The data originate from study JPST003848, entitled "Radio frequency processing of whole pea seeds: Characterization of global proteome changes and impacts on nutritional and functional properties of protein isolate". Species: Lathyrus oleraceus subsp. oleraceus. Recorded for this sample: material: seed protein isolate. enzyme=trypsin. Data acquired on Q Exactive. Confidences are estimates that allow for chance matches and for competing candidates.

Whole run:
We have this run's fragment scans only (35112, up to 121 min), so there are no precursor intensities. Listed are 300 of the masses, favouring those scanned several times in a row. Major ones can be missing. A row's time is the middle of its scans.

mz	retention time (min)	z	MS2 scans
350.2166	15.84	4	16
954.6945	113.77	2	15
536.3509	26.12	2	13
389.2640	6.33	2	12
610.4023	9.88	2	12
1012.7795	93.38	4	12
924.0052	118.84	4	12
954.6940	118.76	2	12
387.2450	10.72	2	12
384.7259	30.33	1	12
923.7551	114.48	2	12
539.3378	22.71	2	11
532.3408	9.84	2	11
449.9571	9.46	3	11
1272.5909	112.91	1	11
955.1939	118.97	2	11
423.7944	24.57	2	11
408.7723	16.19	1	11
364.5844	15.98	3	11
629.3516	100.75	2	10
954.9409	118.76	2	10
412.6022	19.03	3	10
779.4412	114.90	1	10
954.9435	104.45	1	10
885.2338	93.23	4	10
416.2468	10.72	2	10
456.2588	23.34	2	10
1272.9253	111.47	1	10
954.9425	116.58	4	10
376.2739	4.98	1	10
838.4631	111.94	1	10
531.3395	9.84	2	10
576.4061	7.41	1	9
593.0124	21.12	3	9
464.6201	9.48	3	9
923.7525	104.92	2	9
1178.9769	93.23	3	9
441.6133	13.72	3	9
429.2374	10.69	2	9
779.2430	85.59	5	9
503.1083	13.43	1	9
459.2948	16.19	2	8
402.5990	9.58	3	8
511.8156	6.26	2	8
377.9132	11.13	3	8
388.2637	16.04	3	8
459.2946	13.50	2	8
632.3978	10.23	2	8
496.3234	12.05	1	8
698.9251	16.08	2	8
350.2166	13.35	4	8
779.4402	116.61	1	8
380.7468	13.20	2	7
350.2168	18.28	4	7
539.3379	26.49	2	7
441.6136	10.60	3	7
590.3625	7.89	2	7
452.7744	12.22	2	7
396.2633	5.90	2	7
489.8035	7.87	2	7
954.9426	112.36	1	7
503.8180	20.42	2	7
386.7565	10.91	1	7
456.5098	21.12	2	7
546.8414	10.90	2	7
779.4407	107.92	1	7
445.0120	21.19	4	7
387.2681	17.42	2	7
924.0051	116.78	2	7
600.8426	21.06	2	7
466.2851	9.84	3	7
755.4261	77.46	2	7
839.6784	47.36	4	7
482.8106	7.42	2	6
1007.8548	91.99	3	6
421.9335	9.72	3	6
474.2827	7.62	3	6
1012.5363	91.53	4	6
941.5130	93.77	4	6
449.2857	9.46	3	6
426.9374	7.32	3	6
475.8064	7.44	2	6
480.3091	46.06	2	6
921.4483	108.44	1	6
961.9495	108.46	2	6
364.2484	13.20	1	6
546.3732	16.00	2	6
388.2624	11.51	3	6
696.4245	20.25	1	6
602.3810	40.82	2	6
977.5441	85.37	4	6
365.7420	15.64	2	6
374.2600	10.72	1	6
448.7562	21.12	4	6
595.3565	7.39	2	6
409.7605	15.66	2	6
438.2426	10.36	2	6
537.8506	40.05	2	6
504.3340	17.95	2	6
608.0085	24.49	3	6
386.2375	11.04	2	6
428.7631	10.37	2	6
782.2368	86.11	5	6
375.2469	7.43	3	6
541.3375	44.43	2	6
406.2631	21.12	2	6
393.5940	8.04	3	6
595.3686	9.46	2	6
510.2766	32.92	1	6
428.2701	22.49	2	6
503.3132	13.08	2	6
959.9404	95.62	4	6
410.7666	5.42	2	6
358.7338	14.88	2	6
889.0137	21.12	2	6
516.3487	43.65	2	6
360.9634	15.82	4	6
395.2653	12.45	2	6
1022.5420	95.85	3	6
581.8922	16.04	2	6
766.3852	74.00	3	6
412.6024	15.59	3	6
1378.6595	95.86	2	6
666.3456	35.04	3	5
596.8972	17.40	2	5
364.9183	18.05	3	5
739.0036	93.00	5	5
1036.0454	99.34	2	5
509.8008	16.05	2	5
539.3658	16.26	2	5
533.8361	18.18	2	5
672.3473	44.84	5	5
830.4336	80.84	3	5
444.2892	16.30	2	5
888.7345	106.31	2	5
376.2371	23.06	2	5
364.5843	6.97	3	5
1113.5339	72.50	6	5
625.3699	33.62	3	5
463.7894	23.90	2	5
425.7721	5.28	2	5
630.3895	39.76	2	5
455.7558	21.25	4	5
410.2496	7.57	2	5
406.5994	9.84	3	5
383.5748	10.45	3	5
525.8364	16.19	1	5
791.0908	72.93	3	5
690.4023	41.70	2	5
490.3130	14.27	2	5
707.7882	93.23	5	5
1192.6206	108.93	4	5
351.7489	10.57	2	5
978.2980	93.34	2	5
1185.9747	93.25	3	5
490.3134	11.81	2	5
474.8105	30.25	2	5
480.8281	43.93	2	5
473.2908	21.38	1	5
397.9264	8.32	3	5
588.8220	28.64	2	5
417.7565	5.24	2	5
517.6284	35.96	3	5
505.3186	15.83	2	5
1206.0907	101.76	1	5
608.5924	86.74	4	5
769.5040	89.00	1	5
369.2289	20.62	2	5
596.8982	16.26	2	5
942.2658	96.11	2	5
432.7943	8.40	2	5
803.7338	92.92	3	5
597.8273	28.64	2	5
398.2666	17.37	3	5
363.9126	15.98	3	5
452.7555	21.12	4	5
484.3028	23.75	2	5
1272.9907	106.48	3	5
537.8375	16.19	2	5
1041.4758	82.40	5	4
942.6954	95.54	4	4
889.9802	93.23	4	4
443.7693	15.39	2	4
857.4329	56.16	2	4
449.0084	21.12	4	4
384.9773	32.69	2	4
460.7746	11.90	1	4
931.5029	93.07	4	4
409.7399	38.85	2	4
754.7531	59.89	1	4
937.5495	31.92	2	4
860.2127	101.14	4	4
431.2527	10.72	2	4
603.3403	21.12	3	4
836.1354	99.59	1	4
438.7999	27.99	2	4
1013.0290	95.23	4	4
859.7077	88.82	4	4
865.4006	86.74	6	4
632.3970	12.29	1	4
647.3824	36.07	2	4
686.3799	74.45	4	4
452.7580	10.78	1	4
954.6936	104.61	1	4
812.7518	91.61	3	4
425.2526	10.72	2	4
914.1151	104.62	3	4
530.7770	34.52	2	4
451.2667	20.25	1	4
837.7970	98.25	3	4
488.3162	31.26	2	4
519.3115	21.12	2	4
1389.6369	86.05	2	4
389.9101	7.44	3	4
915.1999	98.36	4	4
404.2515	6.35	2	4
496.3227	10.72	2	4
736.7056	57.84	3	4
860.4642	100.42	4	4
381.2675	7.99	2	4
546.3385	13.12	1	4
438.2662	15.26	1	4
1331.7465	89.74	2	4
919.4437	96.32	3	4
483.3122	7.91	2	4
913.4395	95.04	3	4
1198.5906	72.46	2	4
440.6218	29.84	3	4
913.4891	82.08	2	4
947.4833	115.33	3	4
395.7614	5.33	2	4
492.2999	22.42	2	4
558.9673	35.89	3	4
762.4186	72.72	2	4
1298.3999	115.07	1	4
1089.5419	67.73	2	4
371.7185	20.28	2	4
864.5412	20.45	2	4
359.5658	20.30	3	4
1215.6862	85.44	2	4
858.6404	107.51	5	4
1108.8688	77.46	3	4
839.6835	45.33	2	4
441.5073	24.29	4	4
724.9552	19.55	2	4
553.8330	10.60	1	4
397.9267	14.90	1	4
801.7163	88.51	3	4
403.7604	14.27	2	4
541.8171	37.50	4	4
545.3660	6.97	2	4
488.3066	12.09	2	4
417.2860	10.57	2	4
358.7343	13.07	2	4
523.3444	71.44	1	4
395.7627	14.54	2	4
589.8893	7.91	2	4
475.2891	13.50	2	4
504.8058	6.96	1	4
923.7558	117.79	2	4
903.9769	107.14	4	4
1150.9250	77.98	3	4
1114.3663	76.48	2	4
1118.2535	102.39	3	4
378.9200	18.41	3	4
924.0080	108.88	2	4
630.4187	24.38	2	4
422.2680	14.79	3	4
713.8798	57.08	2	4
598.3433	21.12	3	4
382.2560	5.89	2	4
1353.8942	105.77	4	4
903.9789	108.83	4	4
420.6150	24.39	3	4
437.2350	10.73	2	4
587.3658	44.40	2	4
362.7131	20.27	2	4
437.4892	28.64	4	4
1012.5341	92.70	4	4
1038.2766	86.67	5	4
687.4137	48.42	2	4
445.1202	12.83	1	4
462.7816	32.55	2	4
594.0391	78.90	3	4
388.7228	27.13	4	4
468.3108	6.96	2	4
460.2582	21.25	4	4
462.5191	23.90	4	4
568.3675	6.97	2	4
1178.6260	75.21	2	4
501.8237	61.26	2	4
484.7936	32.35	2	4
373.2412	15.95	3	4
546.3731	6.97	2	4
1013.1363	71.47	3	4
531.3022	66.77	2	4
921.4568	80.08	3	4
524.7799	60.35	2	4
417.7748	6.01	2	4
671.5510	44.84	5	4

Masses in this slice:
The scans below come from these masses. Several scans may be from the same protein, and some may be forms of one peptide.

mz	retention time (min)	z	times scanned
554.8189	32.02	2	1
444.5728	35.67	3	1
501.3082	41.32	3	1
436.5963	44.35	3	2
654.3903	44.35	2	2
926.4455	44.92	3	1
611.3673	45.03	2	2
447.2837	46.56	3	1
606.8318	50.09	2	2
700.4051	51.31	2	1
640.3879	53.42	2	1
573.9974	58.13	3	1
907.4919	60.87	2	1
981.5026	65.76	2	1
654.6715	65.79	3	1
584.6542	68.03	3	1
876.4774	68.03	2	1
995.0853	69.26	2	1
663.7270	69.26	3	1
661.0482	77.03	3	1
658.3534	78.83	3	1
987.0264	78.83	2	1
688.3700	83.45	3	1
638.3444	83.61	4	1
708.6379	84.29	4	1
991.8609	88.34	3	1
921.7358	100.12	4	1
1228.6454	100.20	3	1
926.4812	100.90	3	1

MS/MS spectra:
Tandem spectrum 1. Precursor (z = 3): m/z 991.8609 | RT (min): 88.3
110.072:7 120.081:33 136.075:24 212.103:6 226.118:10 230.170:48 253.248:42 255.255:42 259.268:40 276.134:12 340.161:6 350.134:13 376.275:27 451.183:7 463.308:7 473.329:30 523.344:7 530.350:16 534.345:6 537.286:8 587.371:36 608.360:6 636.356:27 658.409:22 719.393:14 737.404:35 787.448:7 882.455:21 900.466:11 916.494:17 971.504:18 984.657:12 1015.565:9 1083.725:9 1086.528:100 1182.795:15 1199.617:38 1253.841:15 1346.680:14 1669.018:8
Ions assigned:
y1 +K[+229.1629] 376.275
y2 +P 473.329
y3 +G 530.350
y4 +G 587.371
y5 +A 658.409
y6 +E 787.448
y7 +E 916.494
y8 +V 1015.565
b3 +[+229.1629]-YSG 537.286
b4 +V 636.356
b5 +T 737.404
b6 +Y 900.466
b7 +A 971.504
b8 +D 1086.528
b9 +L 1199.617
b10 +F 1346.680
b5-H2O 719.393
b6-H2O 882.455
a4 608.360
int. GGP 212.103
int. FQ 276.134
int. YAD 350.134
int. TYAD 451.183
imm(F) 120.081
imm(Y) 136.075
tag ion 230.170
Putative peptide: [+229.1629]-YSGVTYADLFQLAGATAVEEAGGPK[+229.1629], probability 99%

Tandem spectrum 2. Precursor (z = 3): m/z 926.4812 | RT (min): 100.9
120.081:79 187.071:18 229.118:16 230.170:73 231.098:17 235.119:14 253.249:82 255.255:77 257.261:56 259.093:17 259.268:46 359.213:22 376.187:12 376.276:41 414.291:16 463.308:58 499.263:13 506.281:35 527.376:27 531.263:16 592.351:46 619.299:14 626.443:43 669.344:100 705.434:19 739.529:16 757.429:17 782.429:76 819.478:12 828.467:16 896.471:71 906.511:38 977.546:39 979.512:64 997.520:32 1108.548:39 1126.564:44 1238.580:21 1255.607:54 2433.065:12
Ions assigned:
y1 +K[+229.1629] 376.276
y2 +S 463.308
y3 +E 592.351
y4 +L 705.434
y5 +N 819.478
y6 +S 906.511
y7 +A 977.546
b1 +[+229.1629]-E 359.213
b2 +F 506.281
b3 +Y 669.344
b4 +L 782.429
b5 +N 896.471
b6 +T 997.520
b7 +E 1126.564
b8 +E 1255.607
b6-H2O 979.512
b7-H2O 1108.548
b8-NH3 1238.580
int. DA 187.071
int. ID 229.118
int. TE 231.098
int. EE 259.093
int. FID 376.187
imm(F) 120.081
tag ion 230.170
Putative peptide: [+229.1629]-EFYLNTEEFIDAVASNLESK[+229.1629], probability 99%

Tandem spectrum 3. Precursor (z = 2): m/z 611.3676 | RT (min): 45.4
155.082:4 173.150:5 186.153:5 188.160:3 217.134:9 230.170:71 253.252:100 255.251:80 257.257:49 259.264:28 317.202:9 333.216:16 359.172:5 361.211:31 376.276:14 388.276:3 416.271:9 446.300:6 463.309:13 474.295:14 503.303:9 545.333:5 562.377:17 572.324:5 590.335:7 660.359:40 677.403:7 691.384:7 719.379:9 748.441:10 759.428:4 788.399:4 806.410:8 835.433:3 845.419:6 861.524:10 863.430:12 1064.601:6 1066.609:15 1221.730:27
Ions assigned:
y1 +K[+229.1629] 376.276
y2 +S 463.309
y3 +V 562.377
y4 +D 677.403
y5 +A 748.441
y6 +I 861.524
b1 +[+229.1629]-M 361.211
b2 +I 474.295
b3 +A 545.333
b4 +D 660.359
b5 +V 759.428
a1 333.216
a2 446.300
parent 1221.730
tag ion 230.170
Putative peptide: [+229.1629]-MIADVSK[+229.1629], probability 99%

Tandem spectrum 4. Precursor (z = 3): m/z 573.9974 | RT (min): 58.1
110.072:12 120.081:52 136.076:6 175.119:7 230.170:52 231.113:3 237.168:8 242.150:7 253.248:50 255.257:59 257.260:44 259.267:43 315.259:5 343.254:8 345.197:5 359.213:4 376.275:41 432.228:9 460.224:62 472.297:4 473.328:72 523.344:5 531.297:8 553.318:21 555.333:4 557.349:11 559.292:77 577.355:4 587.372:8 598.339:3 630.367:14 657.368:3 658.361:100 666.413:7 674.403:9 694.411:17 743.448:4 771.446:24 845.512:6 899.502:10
Ions assigned:
y1 +K[+229.1629] 376.275
y2 +P 473.328
y2++ 237.168
y3 +N 587.372
y4 +S 674.403
b1 +[+229.1629]-D 345.197
b2 +D 460.224
b3 +V 559.292
b4 +V 658.361
b5 +I 771.446
b6 +Q 899.502
a2 432.228
a3 531.297
a4 630.367
a5 743.448
int. IQ 242.150
imm(F) 120.081
tag ion 230.170
Putative peptide: [+229.1629]-DDVVIQFSNPK[+229.1629], probability 99%

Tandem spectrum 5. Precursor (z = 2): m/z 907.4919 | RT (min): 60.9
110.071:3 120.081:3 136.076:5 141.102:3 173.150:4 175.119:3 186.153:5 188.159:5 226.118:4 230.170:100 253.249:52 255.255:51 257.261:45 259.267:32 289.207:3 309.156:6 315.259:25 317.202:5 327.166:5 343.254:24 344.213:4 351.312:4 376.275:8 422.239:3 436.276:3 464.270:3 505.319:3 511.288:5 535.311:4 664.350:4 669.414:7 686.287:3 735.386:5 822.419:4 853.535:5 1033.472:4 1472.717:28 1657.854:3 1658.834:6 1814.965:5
Ions assigned:
y1 +K[+229.1629] 376.275
y2 +E 505.319
b1 +[+229.1629]-S 317.202
b2 +F 464.270
b3 +A 535.311
b4 +E 664.350
b5 +A 735.386
b6 +S 822.419
a1 289.207
a2 436.276
imm(F) 120.081
tag ion 230.170
Putative peptide: [+229.1629]-SFAEASMATALEK[+229.1629], probability 90%

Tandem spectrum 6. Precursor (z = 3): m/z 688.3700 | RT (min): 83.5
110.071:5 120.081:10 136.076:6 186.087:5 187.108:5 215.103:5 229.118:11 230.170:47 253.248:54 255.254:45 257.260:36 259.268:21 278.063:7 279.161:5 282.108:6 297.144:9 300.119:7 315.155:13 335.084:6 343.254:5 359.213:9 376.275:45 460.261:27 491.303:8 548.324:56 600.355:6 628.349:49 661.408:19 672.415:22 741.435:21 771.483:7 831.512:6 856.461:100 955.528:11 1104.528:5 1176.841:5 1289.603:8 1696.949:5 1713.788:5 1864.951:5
Ions assigned:
y1 +K[+229.1629] 376.275
y2 +D 491.303
y3 +G 548.324
y4 +L 661.408
y6 +GL 831.512
b1 +[+229.1629]-E 359.213
b2 +T 460.261
b4 +PA 628.349
b5 +I 741.435
b6 +D 856.461
b7 +V 955.528
b8 +C[+45.9877] 1104.528
b10 +QG 1289.603
a4 600.355
int. QG 186.087
int. DV-CO 187.108
int. DV 215.103
int. ID 229.118
int. C[+45.9877]Q 278.063
int. C[+45.9877]QG 335.084
tag ion 230.170
Putative peptide: [+229.1629]-ETPAIDVC[+45.9877]QGLLGDK[+229.1629], probability 90%

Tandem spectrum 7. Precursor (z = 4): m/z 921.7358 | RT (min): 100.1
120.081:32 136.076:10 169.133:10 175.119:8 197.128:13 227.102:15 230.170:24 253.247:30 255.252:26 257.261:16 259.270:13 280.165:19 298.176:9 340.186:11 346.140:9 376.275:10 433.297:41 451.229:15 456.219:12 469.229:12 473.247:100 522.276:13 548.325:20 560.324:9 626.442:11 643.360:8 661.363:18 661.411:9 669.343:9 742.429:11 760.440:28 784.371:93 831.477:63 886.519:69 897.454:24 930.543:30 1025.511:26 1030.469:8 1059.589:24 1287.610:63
Ions assigned:
y1 +K[+229.1629] 376.275
y2 +G 433.297
y3 +D 548.325
y4 +L 661.411
y6 +PQ 886.519
b2 +[+229.1629]-YE 522.276
b3 +F 669.343
b4 +D 784.371
b5 +L 897.454
b6 +Q 1025.511
b8 +FD 1287.610
int. PV-CO 169.133
int. PV 197.128
int. PE 227.102
int. PVT-H2O 280.165
int. PVT 298.176
int. PEL 340.186
int. PELE 469.229
imm(F) 120.081
imm(Y) 136.076
tag ion 230.170
Putative peptide: [+229.1629]-YEFDLQFDIPVTYPSTAPELELPQLDGK[+229.1629], probability 90%

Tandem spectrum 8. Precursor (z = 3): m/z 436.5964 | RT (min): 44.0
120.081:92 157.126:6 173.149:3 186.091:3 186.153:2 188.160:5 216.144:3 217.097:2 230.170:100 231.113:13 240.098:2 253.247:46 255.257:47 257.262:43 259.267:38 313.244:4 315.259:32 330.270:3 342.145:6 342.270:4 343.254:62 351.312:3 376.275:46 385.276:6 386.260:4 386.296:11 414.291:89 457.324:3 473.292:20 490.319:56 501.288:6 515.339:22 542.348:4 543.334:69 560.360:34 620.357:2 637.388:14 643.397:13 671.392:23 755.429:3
Ions assigned:
y1 +K[+229.1629] 376.275
y2 +N 490.319
y3 +F 637.388
b1 +[+229.1629]-I 343.254
b2 +A 414.291
b3 +E 543.334
b4 +Q 671.392
y2-NH3 473.292
y3-NH3 620.357
a1 315.259
a2 386.296
a3 515.339
a4 643.397
imm(F) 120.081
tag ion 230.170
Putative peptide: [+229.1629]-IAEQFNK[+229.1629], probability 50%; else [+229.1629]-LAEQFNK[+229.1629], probability 50%
The sequence fits with Ile and with Leu.

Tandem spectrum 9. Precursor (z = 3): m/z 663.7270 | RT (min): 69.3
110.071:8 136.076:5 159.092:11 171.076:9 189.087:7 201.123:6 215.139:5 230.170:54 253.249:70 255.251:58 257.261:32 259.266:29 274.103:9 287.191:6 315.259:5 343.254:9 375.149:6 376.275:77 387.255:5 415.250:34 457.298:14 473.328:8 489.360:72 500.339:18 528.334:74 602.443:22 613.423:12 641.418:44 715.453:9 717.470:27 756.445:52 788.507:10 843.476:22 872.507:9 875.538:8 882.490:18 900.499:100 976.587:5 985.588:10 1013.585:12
Ions assigned:
y1 +K[+229.1629] 376.275
y2 +L 489.360
y3 +I 602.443
y4 +D 717.470
y5 +A 788.507
y6 +S 875.538
y7 +T 976.587
b1 +[+229.1629]-G 287.191
b2 +Q 415.250
b3 +L 528.334
b4 +I 641.418
b5 +D 756.445
b6 +S 843.476
b7 +G 900.499
b8 +I 1013.585
b7-H2O 882.490
a2 387.255
a3 500.339
a4 613.423
a7 872.507
a8 985.588
int. TS-H2O 171.076
int. TS 189.087
int. IT 215.139
int. SAD 274.103
int. TSAD 375.149
tag ion 230.170
Putative peptide: [+229.1629]-GQLIDSGITSADILK[+229.1629], probability 99%

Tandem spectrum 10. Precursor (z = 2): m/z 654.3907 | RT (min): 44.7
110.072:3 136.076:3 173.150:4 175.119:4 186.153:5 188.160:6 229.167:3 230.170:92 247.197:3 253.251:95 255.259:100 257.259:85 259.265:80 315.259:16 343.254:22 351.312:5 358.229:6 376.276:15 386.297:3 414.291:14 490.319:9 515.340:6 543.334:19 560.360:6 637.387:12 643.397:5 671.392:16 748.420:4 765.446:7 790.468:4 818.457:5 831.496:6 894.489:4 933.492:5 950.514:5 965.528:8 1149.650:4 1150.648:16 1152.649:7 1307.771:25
Ions assigned:
y1 +K[+229.1629] 376.276
y2 +N 490.319
y3 +F 637.387
y4 +Q 765.446
y5 +E 894.489
y6 +A 965.528
b1 +[+229.1629]-I 343.254
b2 +A 414.291
b3 +E 543.334
b4 +Q 671.392
b5 +F 818.457
y4-NH3 748.420
a1 315.259
a2 386.297
a3 515.340
a4 643.397
a5 790.468
parent 1307.771
tag ion 230.170
Putative peptide: [+229.1629]-IAEQFNK[+229.1629], probability 50%; else [+229.1629]-LAEQFNK[+229.1629], probability 50%
The sequence fits with Ile and with Leu.

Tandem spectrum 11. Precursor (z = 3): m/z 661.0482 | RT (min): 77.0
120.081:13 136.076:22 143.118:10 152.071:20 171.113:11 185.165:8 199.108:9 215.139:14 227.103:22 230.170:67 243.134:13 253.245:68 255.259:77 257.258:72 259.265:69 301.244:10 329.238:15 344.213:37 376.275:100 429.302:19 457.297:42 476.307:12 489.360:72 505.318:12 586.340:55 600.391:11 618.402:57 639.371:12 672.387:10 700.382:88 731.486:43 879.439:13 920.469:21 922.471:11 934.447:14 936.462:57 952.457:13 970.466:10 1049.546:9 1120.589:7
Ions assigned:
y1 +K[+229.1629] 376.275
y2 +L 489.360
y3 +E 618.402
b1 +[+229.1629]-V 329.238
b2 +Q 457.297
y3-H2O 600.391
a1 301.244
a2 429.302
imm(Y) 136.076
tag ion 230.170
Putative peptide: [+229.1629]-VQGRDYSATRELK[+229.1629], probability 60%

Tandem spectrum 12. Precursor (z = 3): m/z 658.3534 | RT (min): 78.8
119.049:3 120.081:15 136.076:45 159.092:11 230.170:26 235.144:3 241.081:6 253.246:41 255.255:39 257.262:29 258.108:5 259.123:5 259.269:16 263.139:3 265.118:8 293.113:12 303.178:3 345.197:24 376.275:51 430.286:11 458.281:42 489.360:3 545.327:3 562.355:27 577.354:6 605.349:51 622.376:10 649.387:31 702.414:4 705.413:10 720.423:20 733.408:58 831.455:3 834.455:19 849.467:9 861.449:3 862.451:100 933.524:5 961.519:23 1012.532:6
Ions assigned:
y1 +K[+229.1629] 376.275
y2 +W 562.355
y3 +S 649.387
y4 +A 720.423
y5 +E 849.467
y6 +Y 1012.532
b1 +[+229.1629]-D 345.197
b2 +I 458.281
b3 +F 605.349
b4 +Q 733.408
b5 +E 862.451
b6 +V 961.519
y2-NH3 545.327
y4-H2O 702.414
y5-H2O 831.455
a2 430.286
a3 577.354
a4 705.413
a5 834.455
a6 933.524
int. VY-CO 235.144
int. QE 258.108
int. VY 263.139
int. YE-CO 265.118
int. YE 293.113
imm(F) 120.081
imm(Y) 136.076
imm(W) 159.092
tag ion 230.170
Putative peptide: [+229.1629]-DIFQEVYEASWK[+229.1629], probability 99%

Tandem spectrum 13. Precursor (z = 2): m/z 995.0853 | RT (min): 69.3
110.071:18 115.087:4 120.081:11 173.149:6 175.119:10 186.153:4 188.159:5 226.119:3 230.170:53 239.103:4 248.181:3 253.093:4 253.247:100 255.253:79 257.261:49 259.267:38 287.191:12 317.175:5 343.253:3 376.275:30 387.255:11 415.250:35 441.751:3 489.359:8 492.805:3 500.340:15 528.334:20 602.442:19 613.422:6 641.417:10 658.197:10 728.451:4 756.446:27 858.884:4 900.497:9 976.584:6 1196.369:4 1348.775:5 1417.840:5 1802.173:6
Same neutral mass as scan 9, in a different charge state and at about the same time. Shared peaks include scan 9's b3, b4, b5, b7, y1, y2, y3 and y7.
Ions assigned:
y1 +K[+229.1629] 376.275
y2 +L 489.359
y3 +I 602.442
y7 976.584
b1 +[+229.1629]-G 287.191
b2 +Q 415.250
b3 +L 528.334
b4 +I 641.417
b5 +D 756.446
b7 +SG 900.497
a2 387.255
a3 500.340
a4 613.422
a5 728.451
tag ion 230.170
Putative peptide: [+229.1629]-GQLIDSGITSADILK[+229.1629], probability 99%

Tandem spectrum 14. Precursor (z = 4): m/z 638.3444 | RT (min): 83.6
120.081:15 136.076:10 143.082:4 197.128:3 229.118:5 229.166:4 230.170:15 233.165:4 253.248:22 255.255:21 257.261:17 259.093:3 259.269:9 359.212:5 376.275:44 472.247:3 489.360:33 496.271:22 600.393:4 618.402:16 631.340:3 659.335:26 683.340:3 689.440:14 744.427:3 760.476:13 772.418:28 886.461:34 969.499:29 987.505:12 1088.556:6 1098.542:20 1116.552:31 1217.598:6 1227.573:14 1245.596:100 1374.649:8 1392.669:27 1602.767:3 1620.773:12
Ions assigned:
y1 +K[+229.1629] 376.275
y2 +L 489.360
y3 +E 618.402
y4 +A 689.440
y5 +A 760.476
b1 +[+229.1629]-E 359.212
b2 +H 496.271
b3 +Y 659.335
b4 +L 772.418
b5 +N 886.461
b6 +T 987.505
b7 +E 1116.552
b8 +E 1245.596
b9 +F 1392.669
b11 +ID 1620.773
y3-H2O 600.393
b6-H2O 969.499
b7-H2O 1098.542
b8-H2O 1227.573
b9-H2O 1374.649
b11-H2O 1602.767
a3 631.340
a4 744.427
a7 1088.556
a8 1217.598
int. AA 143.082
int. ID 229.118
int. EE 259.093
imm(F) 120.081
imm(Y) 136.076
tag ion 230.170
Putative peptide: [+229.1629]-EHYLNTEEFIDAVAAELK[+229.1629], probability 99%

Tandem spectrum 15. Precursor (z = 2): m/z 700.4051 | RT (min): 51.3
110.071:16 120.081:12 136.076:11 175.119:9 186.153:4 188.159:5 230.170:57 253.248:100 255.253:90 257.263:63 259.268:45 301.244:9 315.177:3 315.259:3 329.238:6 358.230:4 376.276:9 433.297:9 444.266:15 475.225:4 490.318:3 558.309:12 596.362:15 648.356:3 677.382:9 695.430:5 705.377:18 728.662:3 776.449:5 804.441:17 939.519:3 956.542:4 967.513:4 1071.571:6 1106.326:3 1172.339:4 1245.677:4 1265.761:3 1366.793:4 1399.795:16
Ions assigned:
y1 +K[+229.1629] 376.276
y2 +G 433.297
y3 +Y 596.362
y4 +V 695.430
y7 +GGF 956.542
y8 +D 1071.571
b1 +[+229.1629]-V 329.238
b2 +D 444.266
b4 +GG 558.309
b5 +F 705.377
b6 +V 804.441
b7 +Y 967.513
y7-NH3 939.519
a1 301.244
a5 677.382
a6 776.449
parent 1399.795
imm(F) 120.081
imm(Y) 136.076
tag ion 230.170
Putative peptide: [+229.1629]-VDGGFVYGK[+229.1629], probability 99%

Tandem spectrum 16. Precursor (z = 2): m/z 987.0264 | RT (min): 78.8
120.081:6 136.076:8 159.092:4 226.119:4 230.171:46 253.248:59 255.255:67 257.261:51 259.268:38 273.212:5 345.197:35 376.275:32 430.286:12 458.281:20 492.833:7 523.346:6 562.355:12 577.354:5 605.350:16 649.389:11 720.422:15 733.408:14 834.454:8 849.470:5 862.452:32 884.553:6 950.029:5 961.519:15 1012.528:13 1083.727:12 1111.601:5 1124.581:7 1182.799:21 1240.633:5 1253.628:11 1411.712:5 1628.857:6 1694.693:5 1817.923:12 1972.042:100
Same neutral mass as scan 12, in a different charge state and at about the same time. The peaks in common include scan 12's b5, b6, y1, y2, y3, y4, y5 and y6.
Ions assigned:
y1 +K[+229.1629] 376.275
y2 +W 562.355
y3 +S 649.389
y4 +A 720.422
y5 +E 849.470
y6 +Y 1012.528
y7 +V 1111.601
y8 +E 1240.633
y11 +IFQ 1628.857
b1 +[+229.1629]-D 345.197
b2 +I 458.281
b3 +F 605.350
b4 +Q 733.408
b5 +E 862.452
b6 +V 961.519
b7 +Y 1124.581
b8 +E 1253.628
a2 430.286
a3 577.354
a5 834.454
imm(F) 120.081
imm(Y) 136.076
imm(W) 159.092
tag ion 230.171
Putative peptide: [+229.1629]-DIFQEVYEASWK[+229.1629], probability 99%

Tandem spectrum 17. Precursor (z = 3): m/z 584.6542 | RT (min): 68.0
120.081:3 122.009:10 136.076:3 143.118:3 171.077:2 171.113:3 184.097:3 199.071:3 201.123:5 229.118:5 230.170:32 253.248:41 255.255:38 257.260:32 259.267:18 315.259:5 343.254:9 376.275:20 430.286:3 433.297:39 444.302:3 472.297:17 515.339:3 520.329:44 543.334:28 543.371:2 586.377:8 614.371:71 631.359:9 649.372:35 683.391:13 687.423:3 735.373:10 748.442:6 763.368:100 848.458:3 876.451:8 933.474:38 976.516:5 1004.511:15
Ions assigned:
y1 +K[+229.1629] 376.275
y2 +G 433.297
y3 +S 520.329
y4 +E 649.372
y5 +V 748.442
b1 +[+229.1629]-L 343.254
b2 +E 472.297
b3 +A 543.334
b4 +A 614.371
b5 +C[+45.9877] 763.368
b6 +I 876.451
b7 +G 933.474
b8 +A 1004.511
y4-H2O 631.359
a1 315.259
a2 444.302
a3 515.339
a4 586.377
a5 735.373
a6 848.458
a8 976.516
int. IG-CO 143.118
int. IG 171.113
int. VE-CO 201.123
int. VE 229.118
tag ion 230.170
Putative peptide: [+229.1629]-LEAAC[+45.9877]IGAVESGK[+229.1629], probability 90%

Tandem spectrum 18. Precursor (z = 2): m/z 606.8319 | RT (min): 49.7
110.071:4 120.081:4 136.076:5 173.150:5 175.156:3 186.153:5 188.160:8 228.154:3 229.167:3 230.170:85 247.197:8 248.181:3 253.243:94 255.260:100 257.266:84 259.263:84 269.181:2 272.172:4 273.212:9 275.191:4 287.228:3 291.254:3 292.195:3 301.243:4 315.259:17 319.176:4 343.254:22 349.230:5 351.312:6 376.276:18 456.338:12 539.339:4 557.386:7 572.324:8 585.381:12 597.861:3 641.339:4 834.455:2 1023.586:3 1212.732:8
Ions assigned:
y5 641.339
b1 +[+229.1629]-I 343.254
b3 +ND 572.324
b5 +VY 834.455
a1 315.259
imm(F) 120.081
imm(Y) 136.076
tag ion 230.170
Putative peptide: [+229.1629]-INDVYFGR, probability 40%

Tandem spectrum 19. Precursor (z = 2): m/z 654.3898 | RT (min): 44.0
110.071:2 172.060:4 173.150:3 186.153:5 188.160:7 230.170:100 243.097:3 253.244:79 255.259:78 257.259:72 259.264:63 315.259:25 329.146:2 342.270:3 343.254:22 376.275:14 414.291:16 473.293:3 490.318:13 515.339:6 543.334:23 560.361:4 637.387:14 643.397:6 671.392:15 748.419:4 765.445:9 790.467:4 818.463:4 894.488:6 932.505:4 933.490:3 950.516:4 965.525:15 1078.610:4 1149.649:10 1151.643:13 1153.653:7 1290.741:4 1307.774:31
Ions assigned:
y1 +K[+229.1629] 376.275
y2 +N 490.318
y3 +F 637.387
y4 +Q 765.445
y5 +E 894.488
y6 +A 965.525
b1 +[+229.1629]-I 343.254
b2 +A 414.291
b3 +E 543.334
b4 +Q 671.392
b5 +F 818.463
b6 +N 932.505
y2-NH3 473.293
y4-NH3 748.419
a1 315.259
a3 515.339
a4 643.397
a5 790.467
parent 1307.774
int. AEQ 329.146
tag ion 230.170
Putative peptide: [+229.1629]-IAEQFNK[+229.1629], probability 50%; else [+229.1629]-LAEQFNK[+229.1629], probability 50%
The sequence fits with Ile and with Leu.

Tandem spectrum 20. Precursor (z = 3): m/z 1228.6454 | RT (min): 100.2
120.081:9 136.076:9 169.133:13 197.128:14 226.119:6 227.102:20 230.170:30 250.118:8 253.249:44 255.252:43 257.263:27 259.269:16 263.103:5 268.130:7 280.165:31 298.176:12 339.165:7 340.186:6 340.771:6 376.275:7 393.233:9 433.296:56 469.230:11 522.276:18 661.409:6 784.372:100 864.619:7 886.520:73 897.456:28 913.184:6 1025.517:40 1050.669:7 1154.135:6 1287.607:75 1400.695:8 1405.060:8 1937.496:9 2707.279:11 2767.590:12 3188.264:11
Same neutral mass as scan 7, at another charge and at about the same time. The peaks in common include that scan's b4, b5, b6, b8, y1, y2, y4 and y6.
Ions assigned:
y1 +K[+229.1629] 376.275
y2 +G 433.296
y4 +LD 661.409
y6 +PQ 886.520
b1 +[+229.1629]-Y 393.233
b2 +E 522.276
b4 +FD 784.372
b5 +L 897.456
b6 +Q 1025.517
b8 +FD 1287.607
b9 +I 1400.695
int. PV-CO 169.133
int. PV 197.128
int. PQ 226.119
int. PE 227.102
int. FD 263.103
int. PVT-H2O 280.165
int. PVT 298.176
int. PEL 340.186
int. PELE 469.230
imm(F) 120.081
imm(Y) 136.076
tag ion 230.170
Putative peptide: [+229.1629]-YEFDLQFDIPVTYPSTAPELELPQLDGK[+229.1629], probability 90%

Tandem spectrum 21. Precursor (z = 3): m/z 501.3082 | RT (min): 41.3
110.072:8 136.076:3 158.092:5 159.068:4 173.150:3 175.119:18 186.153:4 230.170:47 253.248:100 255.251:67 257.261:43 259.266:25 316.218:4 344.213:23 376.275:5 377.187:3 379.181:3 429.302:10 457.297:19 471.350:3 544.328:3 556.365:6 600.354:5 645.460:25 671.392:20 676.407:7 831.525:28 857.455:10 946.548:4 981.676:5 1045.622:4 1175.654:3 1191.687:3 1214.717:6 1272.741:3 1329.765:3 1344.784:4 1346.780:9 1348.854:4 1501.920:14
Ions assigned:
y1 +R 175.119
y3 +K[+229.1629]L 645.460
y5 +AD 831.525
y6 +D 946.548
y7 +V 1045.622
b1 +[+229.1629]-N 344.213
b2 +I 457.297
b3 +V 556.365
b4 +D 671.392
b6 +AD 857.455
b7 +K[+229.1629] 1214.717
y1-NH3 158.092
a1 316.218
a2 429.302
int. ADK[+229.1629] 544.328
tag ion 230.170
Putative peptide: [+229.1629]-NIVDADK[+229.1629]LR, probability 99%

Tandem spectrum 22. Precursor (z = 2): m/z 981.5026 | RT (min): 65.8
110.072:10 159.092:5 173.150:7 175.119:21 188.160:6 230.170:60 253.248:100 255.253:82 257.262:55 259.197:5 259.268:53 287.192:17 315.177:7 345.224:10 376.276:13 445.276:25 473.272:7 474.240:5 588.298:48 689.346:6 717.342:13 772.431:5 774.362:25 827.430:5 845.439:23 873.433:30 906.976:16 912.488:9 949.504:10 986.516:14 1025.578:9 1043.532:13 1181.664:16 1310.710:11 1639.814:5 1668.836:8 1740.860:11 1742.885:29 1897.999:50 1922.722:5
Ions assigned:
y1 +R 175.119
y3 +VA 345.224
y7 772.431
b1 +[+229.1629]-G 287.192
b2 +W 473.272
b3 +D 588.298
b4 +E 717.342
b5 +G 774.362
b6 +V 873.433
b7 +L 986.516
b8 +G 1043.532
y9-CH4SO 912.488
y10-CH4SO 1025.578
y12-CH4SO 1181.664
y13-CH4SO 1310.710
a1 259.197
a2 445.276
a4 689.346
a6 845.439
parent-CH4SO++ 949.504
imm(W) 159.092
tag ion 230.170
Putative peptide: [+229.1629]-GWDEGVLGM[+15.9949]QLGEVAR, probability 99%

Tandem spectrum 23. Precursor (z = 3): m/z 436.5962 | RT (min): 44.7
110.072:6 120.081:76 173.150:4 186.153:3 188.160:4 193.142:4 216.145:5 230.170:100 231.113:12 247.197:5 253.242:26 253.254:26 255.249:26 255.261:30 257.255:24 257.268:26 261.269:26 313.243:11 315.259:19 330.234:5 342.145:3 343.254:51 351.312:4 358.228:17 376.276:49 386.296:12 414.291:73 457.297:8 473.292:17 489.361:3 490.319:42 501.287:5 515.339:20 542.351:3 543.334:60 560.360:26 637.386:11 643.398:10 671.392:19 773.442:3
Ions assigned:
y1 +K[+229.1629] 376.276
y2 +N 490.319
y3 +F 637.386
b1 +[+229.1629]-I 343.254
b2 +A 414.291
b3 +E 543.334
b4 +Q 671.392
y2-NH3 473.292
a1 315.259
a2 386.296
a3 515.339
a4 643.398
imm(F) 120.081
tag ion 230.170
Putative peptide: [+229.1629]-IAEQFNK[+229.1629], probability 50%; else [+229.1629]-LAEQFNK[+229.1629], probability 50%
The sequence fits with Ile and with Leu.

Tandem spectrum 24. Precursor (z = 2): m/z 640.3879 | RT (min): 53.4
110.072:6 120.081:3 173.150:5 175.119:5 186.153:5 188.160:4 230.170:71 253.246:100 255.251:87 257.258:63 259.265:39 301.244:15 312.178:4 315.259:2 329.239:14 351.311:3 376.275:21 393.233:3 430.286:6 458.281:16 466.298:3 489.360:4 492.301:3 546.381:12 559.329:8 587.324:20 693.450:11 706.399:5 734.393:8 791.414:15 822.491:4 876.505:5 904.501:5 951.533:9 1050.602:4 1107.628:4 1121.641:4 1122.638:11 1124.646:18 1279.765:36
Ions assigned:
y1 +K[+229.1629] 376.275
y2 +L 489.360
y3 +G 546.381
y4 +F 693.450
y5 +E 822.491
y6 +E 951.533
b1 +[+229.1629]-V 329.239
b2 +E 458.281
b3 +E 587.324
b4 +F 734.393
b5 +G 791.414
b6 +L 904.501
a1 301.244
a2 430.286
a3 559.329
a4 706.399
a6 876.505
parent 1279.765
imm(F) 120.081
tag ion 230.170
Putative peptide: [+229.1629]-VEEFGLK[+229.1629], probability 99%

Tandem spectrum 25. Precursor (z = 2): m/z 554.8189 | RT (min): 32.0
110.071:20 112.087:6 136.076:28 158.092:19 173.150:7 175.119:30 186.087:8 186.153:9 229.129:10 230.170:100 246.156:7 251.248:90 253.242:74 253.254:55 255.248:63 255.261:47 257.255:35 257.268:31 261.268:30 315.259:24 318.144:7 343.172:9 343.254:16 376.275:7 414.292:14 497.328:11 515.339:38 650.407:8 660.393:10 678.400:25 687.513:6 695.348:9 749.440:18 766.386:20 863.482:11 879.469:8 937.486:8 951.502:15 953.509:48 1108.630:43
Ions assigned:
y1 +R 175.119
y2 +A 246.156
y6 695.348
y7 +A 766.386
b1 +[+229.1629]-I 343.254
b2 +A 414.292
b3 +T 515.339
b4 +Y 678.400
b5 +A 749.440
b6 +N 863.482
y1-NH3 158.092
y2-NH3 229.129
y3-NH3 343.172
b3-H2O 497.328
b4-H2O 660.393
a1 315.259
a4 650.407
parent 1108.630
imm(R-NH3) 112.087
imm(Y) 136.076
tag ion 230.170
Putative peptide: [+229.1629]-IATYANAR, probability 99%

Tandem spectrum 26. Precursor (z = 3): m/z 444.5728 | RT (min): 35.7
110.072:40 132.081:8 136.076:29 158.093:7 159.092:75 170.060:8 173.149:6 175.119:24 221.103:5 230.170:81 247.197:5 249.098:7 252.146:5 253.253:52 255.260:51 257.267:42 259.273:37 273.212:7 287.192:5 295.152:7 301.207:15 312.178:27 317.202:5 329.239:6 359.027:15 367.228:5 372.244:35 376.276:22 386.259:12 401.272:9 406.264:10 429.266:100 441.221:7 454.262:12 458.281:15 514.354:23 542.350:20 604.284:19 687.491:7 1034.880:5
Ions assigned:
y1 +R 175.119
y2 +H 312.178
y3 +E 441.221
y4 +Y 604.284
b1 +[+229.1629]-A 301.207
b2 +A 372.244
b3 +G 429.266
b4 +I 542.350
y1-NH3 158.093
y2-NH3 295.152
a1 273.212
a3 401.272
a4 514.354
imm(H) 110.072
imm(Y) 136.076
imm(W) 159.092
tag ion 230.170
Putative peptide: [+229.1629]-AAGIWYEHR, probability 99%

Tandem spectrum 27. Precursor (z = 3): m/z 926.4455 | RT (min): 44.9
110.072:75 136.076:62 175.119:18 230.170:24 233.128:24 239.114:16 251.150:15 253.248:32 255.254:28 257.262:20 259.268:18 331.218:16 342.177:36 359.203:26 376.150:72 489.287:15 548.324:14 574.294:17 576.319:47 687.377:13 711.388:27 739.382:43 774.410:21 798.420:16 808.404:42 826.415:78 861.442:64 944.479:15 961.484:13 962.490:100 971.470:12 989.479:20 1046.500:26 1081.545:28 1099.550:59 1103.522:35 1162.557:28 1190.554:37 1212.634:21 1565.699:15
Ions assigned:
y1 +R 175.119
y3 +PS 359.203
y5 +SQ 574.294
y6 +L 687.377
y7 +S 774.410
y8 +S 861.442
y9 +T 962.490
y10 +H 1099.550
y11 +I 1212.634
b1 +[+229.1629]-T 331.218
b3 +TG 489.287
b4 +S 576.319
b5 +Y 739.382
b6 +S 826.415
b7 +Y 989.479
b8 +G 1046.500
b9 +G 1103.522
b10 +S 1190.554
b13 +PYD 1565.699
y3-NH3 342.177
y9-H2O 944.479
y10-H2O 1081.545
b6-H2O 808.404
b7-H2O 971.470
a4 548.324
a5 711.388
a6 798.420
a7 961.484
a10 1162.557
int. HT 239.114
int. IH 251.150
int. PYD 376.150
imm(H) 110.072
imm(Y) 136.076
tag ion 230.170
Putative peptide: [+229.1629]-TTGSYSYGGSPYDIHTSSLSQPSR, probability 99%

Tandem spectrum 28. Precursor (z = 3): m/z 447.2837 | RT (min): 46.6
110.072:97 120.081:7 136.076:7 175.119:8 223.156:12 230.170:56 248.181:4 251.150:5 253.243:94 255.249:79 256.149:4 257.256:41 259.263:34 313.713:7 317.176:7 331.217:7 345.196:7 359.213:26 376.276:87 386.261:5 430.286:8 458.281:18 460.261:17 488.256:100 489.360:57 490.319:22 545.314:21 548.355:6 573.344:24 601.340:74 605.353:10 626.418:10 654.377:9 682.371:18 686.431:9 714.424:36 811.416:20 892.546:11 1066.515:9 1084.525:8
Ions assigned:
y1 +K[+229.1629] 376.276
y2 +I 489.360
y3 +H 626.418
y3++ 313.713
b1 +[+229.1629]-E 359.213
b2 +E 488.256
b3 +L 601.340
b4 +L 714.424
a1 331.217
a2 460.261
a3 573.344
a4 686.431
int. LH-CO 223.156
int. LH 251.150
imm(H) 110.072
tag ion 230.170
Putative peptide: [+229.1629]-EELLHIK[+229.1629], probability 98%

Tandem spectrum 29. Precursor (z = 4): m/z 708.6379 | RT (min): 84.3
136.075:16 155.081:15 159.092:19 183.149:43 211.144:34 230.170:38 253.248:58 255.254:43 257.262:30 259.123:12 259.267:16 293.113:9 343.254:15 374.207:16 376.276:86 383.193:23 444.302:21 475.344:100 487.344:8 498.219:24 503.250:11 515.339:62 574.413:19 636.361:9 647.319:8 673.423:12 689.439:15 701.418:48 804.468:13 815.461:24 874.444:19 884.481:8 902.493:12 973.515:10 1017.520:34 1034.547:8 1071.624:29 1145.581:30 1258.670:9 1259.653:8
Ions assigned:
y1 +K[+229.1629] 376.276
y2 +V 475.344
y3 +V 574.413
y4 +D 689.439
y5 +D 804.468
y8 +PGL 1071.624
b1 +[+229.1629]-I 343.254
b2 +T 444.302
b3 +A 515.339
b4 +W 701.418
b5 +N 815.461
b6 +S 902.493
b7 +D 1017.520
b8 +Q 1145.581
b9 +L 1258.670
b6-H2O 884.481
a3 487.344
a4 673.423
int. PG 155.081
int. LP-CO 183.149
int. LP 211.144
int. YE 293.113
int. PIY 374.207
int. PGLD 383.193
int. PGLDD 498.219
int. PIYE 503.250
imm(Y) 136.075
imm(W) 159.092
tag ion 230.170
Putative peptide: [+229.1629]-ITAWNSDQLPIYEPGLDDVVK[+229.1629], probability 99%

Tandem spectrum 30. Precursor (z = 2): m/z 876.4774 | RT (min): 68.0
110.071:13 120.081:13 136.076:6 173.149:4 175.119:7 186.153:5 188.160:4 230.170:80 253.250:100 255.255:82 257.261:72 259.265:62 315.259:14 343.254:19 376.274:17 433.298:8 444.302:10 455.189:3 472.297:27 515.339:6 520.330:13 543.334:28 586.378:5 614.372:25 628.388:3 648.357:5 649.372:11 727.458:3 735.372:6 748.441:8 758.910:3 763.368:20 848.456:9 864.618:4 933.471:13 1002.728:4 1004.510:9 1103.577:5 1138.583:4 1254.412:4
The same neutral mass as scan 17, in a different charge state and at about the same time. The peaks in common include that scan's b5, b7, b8, y1, y2, y3, y4 and y5.
Ions assigned:
y1 +K[+229.1629] 376.274
y2 +G 433.298
y3 +S 520.330
y4 +E 649.372
y5 +V 748.441
y9 1138.583
b1 +[+229.1629]-L 343.254
b2 +E 472.297
b3 +A 543.334
b4 +A 614.372
b5 +C[+45.9877] 763.368
b7 +IG 933.471
b8 +A 1004.510
b9 +V 1103.577
a1 315.259
a2 444.302
a3 515.339
a4 586.378
a5 735.372
tag ion 230.170
Putative peptide: [+229.1629]-LEAAC[+45.9877]IGAVESGK[+229.1629], probability 90%

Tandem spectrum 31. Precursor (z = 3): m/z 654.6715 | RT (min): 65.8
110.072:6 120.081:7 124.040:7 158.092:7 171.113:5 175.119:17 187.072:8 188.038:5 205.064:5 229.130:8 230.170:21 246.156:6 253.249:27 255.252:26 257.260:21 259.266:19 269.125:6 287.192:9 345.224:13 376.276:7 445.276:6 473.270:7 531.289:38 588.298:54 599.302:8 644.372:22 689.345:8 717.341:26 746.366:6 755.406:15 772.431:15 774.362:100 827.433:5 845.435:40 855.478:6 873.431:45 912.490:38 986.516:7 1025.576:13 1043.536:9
Same neutral mass as scan 22, at another charge and at about the same time. The peaks in common include that scan's b4, b5, b6, b7, b8, y1, y3 and y7.
Ions assigned:
y1 +R 175.119
y2 +A 246.156
y3 +V 345.224
y5 +GE 531.289
y6 +L 644.372
y7 +Q 772.431
b1 +[+229.1629]-G 287.192
b2 +W 473.270
b3 +D 588.298
b4 +E 717.341
b5 +G 774.362
b6 +V 873.431
b7 +L 986.516
b8 +G 1043.536
y1-NH3 158.092
y2-NH3 229.130
y7-NH3 755.406
y9-CH4SO 912.490
y10-CH4SO 1025.576
a2 445.276
a4 689.345
a5 746.366
a6 845.435
int. LG 171.113
int. EG 187.072
int. GM[+15.9949] 205.064
tag ion 230.170
Putative peptide: [+229.1629]-GWDEGVLGM[+15.9949]QLGEVAR, probability 99%

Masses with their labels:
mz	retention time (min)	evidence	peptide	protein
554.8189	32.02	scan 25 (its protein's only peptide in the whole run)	[+229.1629]-IATYANAR	H(+)-exporting diphosphatase (A0A9D4X9E0) (rests on one peptide)
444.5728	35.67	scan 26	[+229.1629]-AAGIWYEHR	Isocitrate dehydrogenase [NADP] (A0A9D4YBP9)
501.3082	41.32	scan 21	[+229.1629]-NIVDADK[+229.1629]LR	UDP-glucose 6-dehydrogenase (A0A9D4Y3M5)
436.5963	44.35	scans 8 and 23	[+229.1629]-IAEQFNK[+229.1629] (I or L uncertain)	Nascent polypeptide-associated complex subunit beta (A0A9D4ZXR2)
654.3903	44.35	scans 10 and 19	[+229.1629]-IAEQFNK[+229.1629] (I or L uncertain)	Nascent polypeptide-associated complex subunit beta (A0A9D4ZXR2)
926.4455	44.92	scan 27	[+229.1629]-TTGSYSYGGSPYDIHTSSLSQPSR	Oleosin (A0A9D4WKG4)
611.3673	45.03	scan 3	[+229.1629]-MIADVSK[+229.1629]	UDP-glucose 6-dehydrogenase (A0A9D4Y3M5)
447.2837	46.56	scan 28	[+229.1629]-EELLHIK[+229.1629]	Eukaryotic translation initiation factor isoform 4G-1 (A0A9D4X4U4)
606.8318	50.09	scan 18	[+229.1629]-INDVYFGR (only a guess)	Eukaryotic translation initiation factor isoform 4G-1 (A0A9D4X4U4), if the peptide is right
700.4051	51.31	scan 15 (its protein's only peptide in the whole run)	[+229.1629]-VDGGFVYGK[+229.1629]	Uncharacterized protein (A0A9D5BH21) (rests on one peptide)
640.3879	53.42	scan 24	[+229.1629]-VEEFGLK[+229.1629]	Isocitrate dehydrogenase [NADP] (A0A9D4YBP9)
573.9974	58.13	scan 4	[+229.1629]-DDVVIQFSNPK[+229.1629]	Nascent polypeptide-associated complex subunit beta (A0A9D4ZXR2)
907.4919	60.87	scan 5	[+229.1629]-SFAEASMATALEK[+229.1629]	Isocitrate dehydrogenase [NADP] (A0A9D4YBP9)
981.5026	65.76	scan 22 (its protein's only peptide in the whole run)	[+229.1629]-GWDEGVLGM[+15.9949]QLGEVAR	peptidylprolyl isomerase (A0A9D5BRB5) (rests on one peptide)
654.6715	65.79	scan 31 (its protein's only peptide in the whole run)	[+229.1629]-GWDEGVLGM[+15.9949]QLGEVAR	peptidylprolyl isomerase (A0A9D5BRB5) (rests on one peptide)
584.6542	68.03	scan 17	[+229.1629]-LEAAC[+45.9877]IGAVESGK[+229.1629]	Isocitrate dehydrogenase [NADP] (A0A9D4YBP9)
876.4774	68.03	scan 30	[+229.1629]-LEAAC[+45.9877]IGAVESGK[+229.1629]	Isocitrate dehydrogenase [NADP] (A0A9D4YBP9)
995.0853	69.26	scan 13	[+229.1629]-GQLIDSGITSADILK[+229.1629]	Eukaryotic translation initiation factor isoform 4G-1 (A0A9D4X4U4)
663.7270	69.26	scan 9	[+229.1629]-GQLIDSGITSADILK[+229.1629]	Eukaryotic translation initiation factor isoform 4G-1 (A0A9D4X4U4)
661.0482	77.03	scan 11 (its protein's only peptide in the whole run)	[+229.1629]-VQGRDYSATRELK[+229.1629] (uncertain)	ITIH4 of Bos taurus, a contaminant, if the peptide is right (rests on one peptide)
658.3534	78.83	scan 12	[+229.1629]-DIFQEVYEASWK[+229.1629]	Isocitrate dehydrogenase [NADP] (A0A9D4YBP9)
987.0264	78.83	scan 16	[+229.1629]-DIFQEVYEASWK[+229.1629]	Isocitrate dehydrogenase [NADP] (A0A9D4YBP9)
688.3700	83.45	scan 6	[+229.1629]-ETPAIDVC[+45.9877]QGLLGDK[+229.1629]	UDP-glucose 6-dehydrogenase (A0A9D4Y3M5)
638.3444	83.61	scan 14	[+229.1629]-EHYLNTEEFIDAVAAELK[+229.1629]	Isocitrate dehydrogenase [NADP] (A0A9D4YBP9)
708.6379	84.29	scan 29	[+229.1629]-ITAWNSDQLPIYEPGLDDVVK[+229.1629]	UDP-glucose 6-dehydrogenase (A0A9D4Y3M5)
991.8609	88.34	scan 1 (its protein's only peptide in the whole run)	[+229.1629]-YSGVTYADLFQLAGATAVEEAGGPK[+229.1629]	L-ascorbate peroxidase (A0A9D4WQH1) (rests on one peptide)
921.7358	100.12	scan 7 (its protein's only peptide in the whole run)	[+229.1629]-YEFDLQFDIPVTYPSTAPELELPQLDGK[+229.1629]	Ubiquitin-fold modifier-conjugating enzyme 1 (A0A9D5ACB0) (rests on one peptide)
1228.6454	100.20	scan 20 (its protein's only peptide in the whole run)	[+229.1629]-YEFDLQFDIPVTYPSTAPELELPQLDGK[+229.1629]	Ubiquitin-fold modifier-conjugating enzyme 1 (A0A9D5ACB0) (rests on one peptide)
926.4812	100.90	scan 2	[+229.1629]-EFYLNTEEFIDAVASNLESK[+229.1629]	a variant or close relative of Isocitrate dehydrogenase [NADP] (A0A9D4YBP9)

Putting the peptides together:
- Scans 2, 5, 12, 14, 16, 17, 24, 26 and 30: 7 peptides of Isocitrate dehydrogenase [NADP] (KIW84_021451, A0A9D4YBP9) or of its close relatives.
- Scans 3, 6, 21 and 29: 4 peptides of UDP-glucose 6-dehydrogenase (KIW84_036069, A0A9D4Y3M5). These scans cover residues 39-59, 112-118, 343-357 and 448-456 of its 480 residues.
- Scans 4, 8, 10, 19 and 23: 2 peptides of Nascent polypeptide-associated complex subunit beta (KIW84_074232, A0A9D4ZXR2). These scans cover residues 88-98 and 141-147 of its 187 residues.
- Scans 9, 13 and 28: 2 peptides of Eukaryotic translation initiation factor isoform 4G-1 (KIW84_040287, A0A9D4X4U4). These scans cover residues 77-83 and 222-236 of its 772 residues. Scan 18 may belong here too.